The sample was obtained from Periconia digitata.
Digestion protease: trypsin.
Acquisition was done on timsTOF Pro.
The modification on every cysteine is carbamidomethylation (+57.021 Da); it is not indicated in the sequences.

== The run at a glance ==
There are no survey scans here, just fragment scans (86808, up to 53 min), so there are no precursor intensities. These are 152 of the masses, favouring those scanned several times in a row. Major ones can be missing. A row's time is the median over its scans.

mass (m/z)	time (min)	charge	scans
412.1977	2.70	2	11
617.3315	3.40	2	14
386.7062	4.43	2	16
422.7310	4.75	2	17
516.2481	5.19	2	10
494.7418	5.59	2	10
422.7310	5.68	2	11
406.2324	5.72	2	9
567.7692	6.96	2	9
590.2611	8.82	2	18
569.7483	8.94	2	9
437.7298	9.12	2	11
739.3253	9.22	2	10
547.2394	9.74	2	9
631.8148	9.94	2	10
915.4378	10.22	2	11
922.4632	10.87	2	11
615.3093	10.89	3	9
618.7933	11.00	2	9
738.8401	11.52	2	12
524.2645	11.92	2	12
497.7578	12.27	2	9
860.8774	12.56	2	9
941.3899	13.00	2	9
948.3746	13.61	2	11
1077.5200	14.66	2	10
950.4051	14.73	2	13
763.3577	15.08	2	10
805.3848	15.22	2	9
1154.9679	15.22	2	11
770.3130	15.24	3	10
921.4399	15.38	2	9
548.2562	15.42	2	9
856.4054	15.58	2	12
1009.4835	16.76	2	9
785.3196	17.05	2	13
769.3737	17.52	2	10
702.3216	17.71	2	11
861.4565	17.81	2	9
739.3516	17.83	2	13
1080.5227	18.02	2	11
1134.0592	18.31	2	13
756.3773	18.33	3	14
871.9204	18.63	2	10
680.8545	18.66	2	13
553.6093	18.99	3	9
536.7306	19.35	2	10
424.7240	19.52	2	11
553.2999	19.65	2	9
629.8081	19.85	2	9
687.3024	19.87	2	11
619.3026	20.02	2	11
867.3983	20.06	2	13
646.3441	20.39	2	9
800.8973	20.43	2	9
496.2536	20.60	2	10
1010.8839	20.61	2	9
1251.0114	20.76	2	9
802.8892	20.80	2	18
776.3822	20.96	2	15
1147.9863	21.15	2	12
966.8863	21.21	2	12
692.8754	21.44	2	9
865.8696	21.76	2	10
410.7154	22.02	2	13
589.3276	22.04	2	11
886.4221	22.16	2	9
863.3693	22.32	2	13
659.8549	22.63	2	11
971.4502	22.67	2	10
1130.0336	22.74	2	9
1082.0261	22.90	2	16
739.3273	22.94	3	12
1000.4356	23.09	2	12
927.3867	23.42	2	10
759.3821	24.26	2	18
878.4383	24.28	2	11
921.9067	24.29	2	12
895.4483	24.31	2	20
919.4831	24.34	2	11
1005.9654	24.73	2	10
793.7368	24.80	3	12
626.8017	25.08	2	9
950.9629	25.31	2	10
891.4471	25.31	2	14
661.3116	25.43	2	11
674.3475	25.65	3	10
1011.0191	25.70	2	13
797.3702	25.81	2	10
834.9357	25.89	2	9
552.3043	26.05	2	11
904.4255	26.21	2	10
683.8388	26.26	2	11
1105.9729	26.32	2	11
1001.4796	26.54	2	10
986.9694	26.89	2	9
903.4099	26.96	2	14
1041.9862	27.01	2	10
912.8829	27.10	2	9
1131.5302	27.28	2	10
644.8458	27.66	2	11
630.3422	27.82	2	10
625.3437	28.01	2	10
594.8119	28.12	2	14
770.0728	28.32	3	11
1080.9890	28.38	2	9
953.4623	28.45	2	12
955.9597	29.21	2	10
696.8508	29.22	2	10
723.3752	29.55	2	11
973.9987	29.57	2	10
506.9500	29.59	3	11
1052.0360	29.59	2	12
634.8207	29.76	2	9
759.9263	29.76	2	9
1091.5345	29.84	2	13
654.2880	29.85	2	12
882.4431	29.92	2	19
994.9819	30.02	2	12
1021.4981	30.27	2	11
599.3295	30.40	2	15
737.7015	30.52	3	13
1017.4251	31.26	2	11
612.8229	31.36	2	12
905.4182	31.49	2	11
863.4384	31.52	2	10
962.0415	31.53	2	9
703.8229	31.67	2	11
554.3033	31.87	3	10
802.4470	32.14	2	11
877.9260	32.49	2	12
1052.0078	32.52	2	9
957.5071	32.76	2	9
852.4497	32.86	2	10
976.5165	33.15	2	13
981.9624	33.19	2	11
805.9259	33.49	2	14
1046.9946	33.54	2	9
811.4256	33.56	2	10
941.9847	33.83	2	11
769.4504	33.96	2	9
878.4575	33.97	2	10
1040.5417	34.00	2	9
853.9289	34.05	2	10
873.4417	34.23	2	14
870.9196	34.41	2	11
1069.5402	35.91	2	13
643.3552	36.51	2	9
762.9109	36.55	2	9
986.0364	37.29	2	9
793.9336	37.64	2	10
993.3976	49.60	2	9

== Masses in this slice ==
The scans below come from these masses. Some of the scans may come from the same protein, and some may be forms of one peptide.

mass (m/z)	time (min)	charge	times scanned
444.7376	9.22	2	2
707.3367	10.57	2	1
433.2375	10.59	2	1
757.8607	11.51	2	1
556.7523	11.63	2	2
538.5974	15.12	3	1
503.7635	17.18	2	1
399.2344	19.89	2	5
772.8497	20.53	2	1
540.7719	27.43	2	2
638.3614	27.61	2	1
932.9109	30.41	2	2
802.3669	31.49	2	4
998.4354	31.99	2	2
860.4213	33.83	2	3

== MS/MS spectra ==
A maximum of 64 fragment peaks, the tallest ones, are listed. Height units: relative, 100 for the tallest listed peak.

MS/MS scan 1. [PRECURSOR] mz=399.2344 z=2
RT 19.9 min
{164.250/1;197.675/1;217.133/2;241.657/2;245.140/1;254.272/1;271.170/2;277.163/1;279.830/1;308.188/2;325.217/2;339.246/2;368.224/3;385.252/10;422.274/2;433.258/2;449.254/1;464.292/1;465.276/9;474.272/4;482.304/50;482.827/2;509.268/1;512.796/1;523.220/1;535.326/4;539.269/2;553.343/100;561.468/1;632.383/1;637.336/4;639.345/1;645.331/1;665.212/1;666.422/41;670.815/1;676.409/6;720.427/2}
Marked peaks:
- 217.13: a2
- 241.66: y4++
- 271.17: y2-NH3
- 368.22: y3-NH3
- 385.25: y3
- 464.29: y4-H2O
- 465.28: y4-NH3
- 482.30: y4
- 553.34: y5
- 666.42: y6
First choice: MIAPPIR [secure]

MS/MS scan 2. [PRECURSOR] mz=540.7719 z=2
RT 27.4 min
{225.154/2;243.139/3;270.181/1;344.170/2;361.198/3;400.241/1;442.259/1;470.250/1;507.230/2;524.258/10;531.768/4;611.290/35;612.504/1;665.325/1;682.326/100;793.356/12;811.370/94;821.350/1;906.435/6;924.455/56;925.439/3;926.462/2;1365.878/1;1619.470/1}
Marked peaks:
- 270.18: b3
- 344.17: y2-NH3
- 361.20: y2
- 507.23: y3-NH3
- 524.26: y3
- 531.77: p-H2O++
- 611.29: y4
- 682.33: y5
- 793.36: y6-H2O
- 811.37: y6
- 906.44: b8
- 924.46: y7
First choice: GVLEASYWR [secure]

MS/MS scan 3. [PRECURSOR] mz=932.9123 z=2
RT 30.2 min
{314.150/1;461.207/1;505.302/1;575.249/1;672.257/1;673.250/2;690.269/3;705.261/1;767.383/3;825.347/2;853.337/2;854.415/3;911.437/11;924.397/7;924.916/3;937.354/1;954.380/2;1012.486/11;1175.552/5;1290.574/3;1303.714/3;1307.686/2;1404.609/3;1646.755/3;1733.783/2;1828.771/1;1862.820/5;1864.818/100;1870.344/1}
Marked peaks:
- 314.15: b3-H2O
- 461.21: b4
- 505.30: y5
- 575.25: b5
- 672.26: b6-H2O
- 673.25: b6-NH3
- 690.27: b6
- 767.38: y7
- 853.34: b7
- 854.42: y8
- 911.44: y9
- 924.40: p-NH3++
- 937.35: b8-NH3
- 954.38: b8
- 1012.49: y10
- 1175.55: y11
- 1290.57: y12
- 1404.61: y13
- 1646.76: y15
- 1733.78: y16
- 1864.82: p
First choice: MSIENDYTGSDFSASLK [secure]

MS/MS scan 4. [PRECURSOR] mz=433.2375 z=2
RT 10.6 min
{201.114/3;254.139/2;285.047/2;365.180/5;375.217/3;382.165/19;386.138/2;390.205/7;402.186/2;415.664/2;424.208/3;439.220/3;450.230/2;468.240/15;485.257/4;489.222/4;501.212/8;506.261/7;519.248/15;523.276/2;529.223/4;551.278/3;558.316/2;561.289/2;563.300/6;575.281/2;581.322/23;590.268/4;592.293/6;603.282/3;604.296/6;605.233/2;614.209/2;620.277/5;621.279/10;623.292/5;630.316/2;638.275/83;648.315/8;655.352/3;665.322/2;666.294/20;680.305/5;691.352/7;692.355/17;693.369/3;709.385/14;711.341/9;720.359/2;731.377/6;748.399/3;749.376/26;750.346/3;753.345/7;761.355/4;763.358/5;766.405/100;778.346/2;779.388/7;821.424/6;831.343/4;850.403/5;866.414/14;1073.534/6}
Marked peaks:
- 450.23: y4-H2O
- 468.24: y4
- 581.32: y5
- 692.36: y6-NH3
- 709.39: y6
- 748.40: y7-H2O
- 749.38: y7-NH3
- 766.41: y7
First choice: VGQIGTYK [probable]

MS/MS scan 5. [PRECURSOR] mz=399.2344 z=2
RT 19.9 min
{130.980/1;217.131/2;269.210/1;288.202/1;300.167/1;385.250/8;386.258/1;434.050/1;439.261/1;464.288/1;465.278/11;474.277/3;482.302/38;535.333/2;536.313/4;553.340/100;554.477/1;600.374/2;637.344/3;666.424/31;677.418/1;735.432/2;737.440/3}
The same precursor as scan 1 and at about the same time. The peaks in common include scan 1's y3, y4, y5 and y6.
Marked peaks:
- 217.13: a2
- 288.20: y2
- 385.25: y3
- 465.28: y4-NH3
- 482.30: y4
- 536.31: y5-NH3
- 553.34: y5
- 666.42: y6
First choice: MIAPPIR [secure]

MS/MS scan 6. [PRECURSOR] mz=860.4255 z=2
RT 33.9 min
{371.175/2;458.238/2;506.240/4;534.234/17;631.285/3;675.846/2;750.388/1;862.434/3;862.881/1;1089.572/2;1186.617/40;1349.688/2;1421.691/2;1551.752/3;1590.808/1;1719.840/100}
Marked peaks:
- 371.18: b4
- 506.24: a5
- 534.23: b5
- 631.29: b6
- 750.39: y7
- 1089.57: y10
- 1186.62: y11
- 1349.69: y12
- 1551.75: y14
- 1719.84: p
First choice: PAMAYPPELNVSFAGR [probable]

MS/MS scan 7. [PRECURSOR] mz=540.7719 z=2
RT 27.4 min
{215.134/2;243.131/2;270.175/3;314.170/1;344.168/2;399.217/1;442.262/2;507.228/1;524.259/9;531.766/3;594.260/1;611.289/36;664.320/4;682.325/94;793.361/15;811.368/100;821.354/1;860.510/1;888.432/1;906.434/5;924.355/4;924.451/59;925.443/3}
Same precursor as scan 2 and at about the same time. Shared peaks include scan 2's b8, y3, y4, y5, y6 and y7.
Marked peaks:
- 243.13: internal LE
- 314.17: internal LEA
- 344.17: y2-NH3
- 399.22: b4
- 507.23: y3-NH3
- 524.26: y3
- 531.77: p-H2O++
- 594.26: y4-NH3
- 611.29: y4
- 664.32: y5-H2O
- 682.33: y5
- 793.36: y6-H2O
- 811.37: y6
- 906.43: b8
- 924.45: y7
First choice: GVLEASYWR [secure]

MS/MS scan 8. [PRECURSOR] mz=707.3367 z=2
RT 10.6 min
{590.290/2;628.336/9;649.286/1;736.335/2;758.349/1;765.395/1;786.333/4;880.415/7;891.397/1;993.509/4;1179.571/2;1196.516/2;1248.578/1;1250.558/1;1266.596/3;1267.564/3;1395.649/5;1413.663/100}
Marked peaks:
- 590.29: y11++
- 628.34: y6
- 649.29: b6
- 765.40: y7
- 786.33: b7
- 880.42: y8
- 993.51: y9
- 1179.57: y11
- 1196.52: b11
- 1248.58: y12-H2O
- 1250.56: b12-NH3
- 1266.60: y12
- 1267.56: b12
- 1413.66: p
First choice: FSGEIDHPQNAAK [secure]

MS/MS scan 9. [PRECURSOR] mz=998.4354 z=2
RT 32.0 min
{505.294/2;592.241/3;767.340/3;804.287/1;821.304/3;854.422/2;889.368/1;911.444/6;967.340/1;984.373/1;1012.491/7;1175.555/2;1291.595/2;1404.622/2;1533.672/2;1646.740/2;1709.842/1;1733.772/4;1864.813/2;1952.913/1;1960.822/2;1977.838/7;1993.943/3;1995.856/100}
Compared with scan 3, the neutral mass is about 131.05 Da heavier. Recurring here: scan 3's y5, y8, y9, y10, y11, y13, y15 and y16. Moved by the same mass: scan 3's b4 to 592.24 (b5 here), b6 to 821.30 (b7 here), b7 to 984.37 (b8 here).
Marked peaks:
- 505.29: y5
- 592.24: b5
- 767.34: y14++
- 804.29: b7-NH3
- 821.30: b7
- 854.42: y8
- 911.44: y9
- 967.34: b8-NH3
- 984.37: b8
- 1012.49: y10
- 1175.56: y11
- 1404.62: y13
- 1533.67: y14
- 1646.74: y15
- 1733.77: y16
- 1864.81: y17
- 1995.86: p
First choice: MMSIENDYTGSDFSASLK [secure]

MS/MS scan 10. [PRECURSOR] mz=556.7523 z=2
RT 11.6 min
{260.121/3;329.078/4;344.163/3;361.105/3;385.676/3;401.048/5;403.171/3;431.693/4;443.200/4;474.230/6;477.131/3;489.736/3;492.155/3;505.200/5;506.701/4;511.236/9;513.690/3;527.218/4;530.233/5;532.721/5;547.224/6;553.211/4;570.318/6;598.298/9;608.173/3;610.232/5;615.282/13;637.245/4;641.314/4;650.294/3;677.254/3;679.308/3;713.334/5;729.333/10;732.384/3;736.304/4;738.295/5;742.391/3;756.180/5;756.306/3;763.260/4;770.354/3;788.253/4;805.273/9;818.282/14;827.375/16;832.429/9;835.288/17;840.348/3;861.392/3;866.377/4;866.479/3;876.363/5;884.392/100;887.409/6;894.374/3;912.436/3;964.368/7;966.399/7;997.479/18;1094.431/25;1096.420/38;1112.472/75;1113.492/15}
Marked peaks:
- 385.68: y6++
- 598.30: y4
- 713.33: y5
- 770.35: y6
- 827.38: y7
- 866.38: y8-H2O
- 884.39: y8
- 966.40: b9
- 997.48: y9
First choice: DLGGGDWHQK [secure]

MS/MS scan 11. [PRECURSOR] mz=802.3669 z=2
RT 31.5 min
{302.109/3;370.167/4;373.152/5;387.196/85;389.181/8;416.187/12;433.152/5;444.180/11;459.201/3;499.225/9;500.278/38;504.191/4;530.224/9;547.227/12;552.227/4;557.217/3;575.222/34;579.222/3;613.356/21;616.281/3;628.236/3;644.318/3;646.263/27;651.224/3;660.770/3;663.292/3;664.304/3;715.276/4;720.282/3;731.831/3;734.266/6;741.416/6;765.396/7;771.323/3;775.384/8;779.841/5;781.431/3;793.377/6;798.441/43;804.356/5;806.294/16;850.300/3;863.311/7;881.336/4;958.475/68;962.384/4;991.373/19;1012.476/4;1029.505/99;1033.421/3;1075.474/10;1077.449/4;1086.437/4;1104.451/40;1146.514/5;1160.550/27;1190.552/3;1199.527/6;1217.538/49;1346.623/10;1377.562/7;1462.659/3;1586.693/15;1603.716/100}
Marked peaks:
- 302.11: internal DW
- 370.17: y3-NH3
- 387.20: y3
- 416.19: a4
- 433.15: internal DWM
- 444.18: b4
- 459.20: internal CGQI
- 500.28: y4
- 504.19: internal ADWM
- 547.23: a5
- 557.22: b5-H2O
- 575.22: b5
- 613.36: y5
- 646.26: b6
- 741.42: y6
- 798.44: y7
- 806.29: b7
- 863.31: b8
- 958.48: y8
- 991.37: b9
- 1012.48: y9-NH3
- 1029.51: y9
- 1086.44: b10-H2O
- 1104.45: b10
- 1160.55: y10
- 1199.53: b11-H2O
- 1217.54: b11
- 1346.62: y11
- 1603.72: p
First choice: AADWMACGQIIPDR [secure]

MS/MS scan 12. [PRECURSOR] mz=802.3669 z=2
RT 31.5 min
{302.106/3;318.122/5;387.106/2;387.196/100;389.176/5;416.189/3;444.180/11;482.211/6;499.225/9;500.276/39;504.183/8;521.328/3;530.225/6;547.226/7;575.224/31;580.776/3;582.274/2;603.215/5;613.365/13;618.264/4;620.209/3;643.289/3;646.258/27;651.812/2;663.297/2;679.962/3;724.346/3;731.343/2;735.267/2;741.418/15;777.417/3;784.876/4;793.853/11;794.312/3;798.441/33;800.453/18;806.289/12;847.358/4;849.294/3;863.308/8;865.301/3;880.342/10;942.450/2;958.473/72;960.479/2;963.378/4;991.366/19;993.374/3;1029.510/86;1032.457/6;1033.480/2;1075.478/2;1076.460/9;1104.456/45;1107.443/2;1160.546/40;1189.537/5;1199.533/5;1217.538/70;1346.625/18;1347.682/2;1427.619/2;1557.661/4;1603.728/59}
Same precursor as scan 11 and at about the same time. The peaks in common include that scan's y4, y5, y6, y7, y8, y9, y10 and y11.
Marked peaks:
- 318.12: internal WM
- 387.20: y3
- 416.19: a4
- 444.18: b4
- 500.28: y4
- 547.23: a5
- 575.22: b5
- 580.78: y10++
- 613.37: y5
- 618.26: a6
- 646.26: b6
- 741.42: y6
- 793.85: p-NH3++
- 798.44: y7
- 806.29: b7
- 863.31: b8
- 958.47: y8
- 963.38: a9
- 991.37: b9
- 1029.51: y9
- 1076.46: a10
- 1104.46: b10
- 1160.55: y10
- 1189.54: a11
- 1199.53: b11-H2O
- 1217.54: b11
- 1346.63: y11
- 1603.73: p
First choice: AADWMACGQIIPDR [secure]

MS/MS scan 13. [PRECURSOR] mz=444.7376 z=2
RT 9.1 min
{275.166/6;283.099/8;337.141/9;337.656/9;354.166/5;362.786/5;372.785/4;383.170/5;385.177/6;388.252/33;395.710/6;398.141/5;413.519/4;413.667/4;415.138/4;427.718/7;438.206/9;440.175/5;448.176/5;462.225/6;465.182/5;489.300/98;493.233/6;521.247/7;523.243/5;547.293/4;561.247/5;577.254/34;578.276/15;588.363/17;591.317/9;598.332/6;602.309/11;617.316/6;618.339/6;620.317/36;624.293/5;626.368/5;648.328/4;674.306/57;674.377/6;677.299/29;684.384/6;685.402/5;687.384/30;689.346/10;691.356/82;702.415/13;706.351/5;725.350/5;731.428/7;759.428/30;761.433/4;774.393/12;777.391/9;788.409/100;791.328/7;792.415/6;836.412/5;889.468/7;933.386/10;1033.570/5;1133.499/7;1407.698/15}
Marked peaks:
- 275.17: y3
- 283.10: b3-H2O
- 388.25: y4
- 489.30: y5
- 588.36: y6
- 684.38: y7-H2O
- 702.42: y7
- 725.35: b8-NH3
- 759.43: y8
First choice: EGNVTIGAK [secure]

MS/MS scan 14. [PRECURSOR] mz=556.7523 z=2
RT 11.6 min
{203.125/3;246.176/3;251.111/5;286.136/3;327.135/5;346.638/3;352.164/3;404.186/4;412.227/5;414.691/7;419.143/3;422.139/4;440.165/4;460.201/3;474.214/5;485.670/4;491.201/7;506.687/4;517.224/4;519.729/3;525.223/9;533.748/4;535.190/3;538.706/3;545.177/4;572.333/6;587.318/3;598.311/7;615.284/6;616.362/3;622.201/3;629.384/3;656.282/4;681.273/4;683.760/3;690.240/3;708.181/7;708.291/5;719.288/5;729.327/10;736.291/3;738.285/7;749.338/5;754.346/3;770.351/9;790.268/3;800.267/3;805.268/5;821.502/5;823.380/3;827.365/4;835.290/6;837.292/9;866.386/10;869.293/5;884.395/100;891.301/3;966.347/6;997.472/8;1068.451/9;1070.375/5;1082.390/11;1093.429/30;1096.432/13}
The same precursor as scan 10 and at about the same time. Recurring here: scan 10's y4, y6, y7, y8 and y9.
Marked peaks:
- 286.14: b3
- 412.23: y3
- 598.31: y4
- 770.35: y6
- 827.37: y7
- 866.39: y8-H2O
- 884.40: y8
- 997.47: y9
First choice: DLGGGDWHQK [secure]

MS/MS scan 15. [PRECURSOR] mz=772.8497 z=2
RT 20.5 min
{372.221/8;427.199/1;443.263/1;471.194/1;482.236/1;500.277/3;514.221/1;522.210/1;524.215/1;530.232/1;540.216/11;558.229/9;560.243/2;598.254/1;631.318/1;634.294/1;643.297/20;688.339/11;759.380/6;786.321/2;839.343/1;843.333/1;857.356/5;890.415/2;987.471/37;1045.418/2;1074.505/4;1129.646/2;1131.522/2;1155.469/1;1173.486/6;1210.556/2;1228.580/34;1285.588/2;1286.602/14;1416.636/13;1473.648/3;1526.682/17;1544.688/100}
Marked peaks:
- 372.22: y3
- 443.26: y4
- 471.19: b6
- 500.28: y5
- 530.23: a7
- 540.22: b7-H2O
- 558.23: b7
- 631.32: y6
- 634.29: y14-H2O++
- 643.30: y14++
- 688.34: y7
- 759.38: y8
- 786.32: b9
- 839.34: b10-H2O
- 857.36: b10
- 890.42: y9
- 987.47: y10
- 1045.42: b12
- 1074.51: y11
- 1131.52: y12
- 1155.47: b14-H2O
- 1173.49: b14
- 1210.56: y13-H2O
- 1228.58: y13
- 1285.59: y14
- 1416.64: y15
- 1473.65: y16
- 1544.69: p
First choice: AGMGPGSPMAGMGAPQK [secure]

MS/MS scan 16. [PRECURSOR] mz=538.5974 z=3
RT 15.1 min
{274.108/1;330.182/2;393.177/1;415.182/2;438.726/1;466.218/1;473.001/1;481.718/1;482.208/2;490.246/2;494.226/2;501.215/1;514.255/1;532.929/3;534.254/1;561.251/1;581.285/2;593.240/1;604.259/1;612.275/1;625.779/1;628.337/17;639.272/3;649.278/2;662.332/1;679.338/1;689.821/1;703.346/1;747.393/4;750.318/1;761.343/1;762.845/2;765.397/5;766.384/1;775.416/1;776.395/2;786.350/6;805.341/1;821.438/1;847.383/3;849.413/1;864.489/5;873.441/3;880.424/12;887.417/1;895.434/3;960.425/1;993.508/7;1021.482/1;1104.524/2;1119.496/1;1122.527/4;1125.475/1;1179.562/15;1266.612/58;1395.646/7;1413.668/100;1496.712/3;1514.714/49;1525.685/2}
Compared with scan 8, this peptide measures about 200.11 Da heavier. Shared peaks include scan 8's y6, y7, y8, y9, y11 and y12.
Marked peaks:
- 330.18: b3-H2O
- 393.18: internal TFSG
- 415.18: internal GEID
- 514.26: y5-NH3
- 532.93: p-NH3+++
- 581.29: y11-H2O++
- 628.34: y6
- 689.82: b13-H2O++
- 765.40: y7
- 880.42: y8
- 993.51: y9
- 1104.52: y10-H2O
- 1179.56: y11
- 1266.61: y12
- 1395.65: y13-H2O
- 1413.67: y13
- 1496.71: y14-H2O
- 1514.71: y14
First choice: VTFSGEIDHPQNAAK [secure]

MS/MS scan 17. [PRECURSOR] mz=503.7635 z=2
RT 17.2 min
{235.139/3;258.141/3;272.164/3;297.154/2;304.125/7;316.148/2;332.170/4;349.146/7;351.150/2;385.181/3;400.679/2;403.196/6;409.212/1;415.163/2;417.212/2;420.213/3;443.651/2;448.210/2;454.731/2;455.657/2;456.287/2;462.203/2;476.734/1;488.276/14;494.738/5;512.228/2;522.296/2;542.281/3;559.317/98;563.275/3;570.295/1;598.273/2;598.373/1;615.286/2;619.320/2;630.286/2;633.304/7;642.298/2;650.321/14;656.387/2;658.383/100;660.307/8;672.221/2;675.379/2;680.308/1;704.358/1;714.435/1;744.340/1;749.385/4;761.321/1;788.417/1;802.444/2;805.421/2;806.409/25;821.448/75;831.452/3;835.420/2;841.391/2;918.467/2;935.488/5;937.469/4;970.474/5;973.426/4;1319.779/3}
Marked peaks:
- 349.15: b3
- 448.21: b4
- 488.28: y4
- 542.28: y5-NH3
- 559.32: y5
- 658.38: y6
- 821.45: y7
- 918.47: y8-NH3
- 935.49: y8
First choice: ANYVAAELR [probable]

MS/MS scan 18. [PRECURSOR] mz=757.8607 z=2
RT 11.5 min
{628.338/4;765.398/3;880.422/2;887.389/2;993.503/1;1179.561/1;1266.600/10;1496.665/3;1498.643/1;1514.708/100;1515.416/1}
Against scan 16, this peptide measures about 99.06 Da lighter. Shared peaks include scan 16's y6, y7, y8, y9, y11 and y12.
Marked peaks:
- 628.34: y6
- 765.40: y7
- 880.42: y8
- 887.39: b8
- 993.50: y9
- 1179.56: y11
- 1266.60: y12
- 1514.71: p
First choice: TFSGEIDHPQNAAK [probable]

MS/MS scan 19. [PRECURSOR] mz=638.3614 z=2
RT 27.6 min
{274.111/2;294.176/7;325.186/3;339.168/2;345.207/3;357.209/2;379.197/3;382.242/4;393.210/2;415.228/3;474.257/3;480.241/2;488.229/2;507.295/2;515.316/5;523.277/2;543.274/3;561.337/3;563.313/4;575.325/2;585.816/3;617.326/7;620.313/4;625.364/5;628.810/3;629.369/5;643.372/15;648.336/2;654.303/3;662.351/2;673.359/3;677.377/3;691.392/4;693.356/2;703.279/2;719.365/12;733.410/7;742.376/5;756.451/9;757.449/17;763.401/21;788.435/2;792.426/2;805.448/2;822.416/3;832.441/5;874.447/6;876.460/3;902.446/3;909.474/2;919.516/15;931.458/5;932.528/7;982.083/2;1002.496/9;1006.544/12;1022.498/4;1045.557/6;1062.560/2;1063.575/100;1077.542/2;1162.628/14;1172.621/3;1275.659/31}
Marked peaks:
- 345.21: y3
- 357.21: b4
- 515.32: y5
- 523.28: y10-H2O++
- 625.36: y6-H2O
- 629.37: p-H2O++
- 643.37: y6
- 756.45: y7
- 832.44: b8
- 919.52: y8
- 1006.54: y9
- 1045.56: y10-H2O
- 1063.58: y10
- 1162.63: y11
First choice: IVGSYLQAVTPK [secure]

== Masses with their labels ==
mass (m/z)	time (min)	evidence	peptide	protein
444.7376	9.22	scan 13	EGNVTIGAK	Mitochondrial import receptor subunit TOM40 (A0A9W4XPI5)
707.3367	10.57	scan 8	FSGEIDHPQNAAK	Mitochondrial import receptor subunit TOM40 (A0A9W4XPI5)
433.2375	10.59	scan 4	VGQIGTYK	Amino acid transporter (A0A9W4UBF0)
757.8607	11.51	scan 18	TFSGEIDHPQNAAK	Mitochondrial import receptor subunit TOM40 (A0A9W4XPI5)
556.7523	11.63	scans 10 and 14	DLGGGDWHQK	Amino acid transporter (A0A9W4UBF0)
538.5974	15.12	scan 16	VTFSGEIDHPQNAAK	Mitochondrial import receptor subunit TOM40 (A0A9W4XPI5)
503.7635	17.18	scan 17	ANYVAAELR	Amino acid transporter (A0A9W4UBF0)
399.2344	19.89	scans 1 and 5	MIAPPIR	Mitochondrial import receptor subunit TOM40 (A0A9W4XPI5)
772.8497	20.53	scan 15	AGMGPGSPMAGMGAPQK	Mitochondrial import receptor subunit TOM40 (A0A9W4XPI5)
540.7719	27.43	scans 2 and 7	GVLEASYWR	Mitochondrial import receptor subunit TOM40 (A0A9W4XPI5)
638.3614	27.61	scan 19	IVGSYLQAVTPK	Mitochondrial import receptor subunit TOM40 (A0A9W4XPI5)
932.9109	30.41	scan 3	MSIENDYTGSDFSASLK	Mitochondrial import receptor subunit TOM40 (A0A9W4XPI5)
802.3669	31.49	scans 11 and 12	AADWMACGQIIPDR	Mitochondrial import receptor subunit TOM40 (A0A9W4XPI5)
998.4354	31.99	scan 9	MMSIENDYTGSDFSASLK	Mitochondrial import receptor subunit TOM40 (A0A9W4XPI5)
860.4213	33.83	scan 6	PAMAYPPELNVSFAGR	Mitochondrial import receptor subunit TOM40 (A0A9W4XPI5)

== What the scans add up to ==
- Scans 1, 2, 3, 5, 6, 7, 8, 9, 11, 12, 13, 15, 16, 18 and 19: 12 peptides of Mitochondrial import receptor subunit TOM40 (PDIGIT_LOCUS5689, A0A9W4XPI5). These scans cover residues 155-172, 187-198, 210-225, 228-250, 267-292 and 317-338 of its 370 residues.
- Scans 4, 10, 14 and 17: 3 peptides of Amino acid transporter (PDIGIT_LOCUS5599, A0A9W4UBF0). These scans cover residues 246-255, 302-310 and 409-416 of its 558 residues.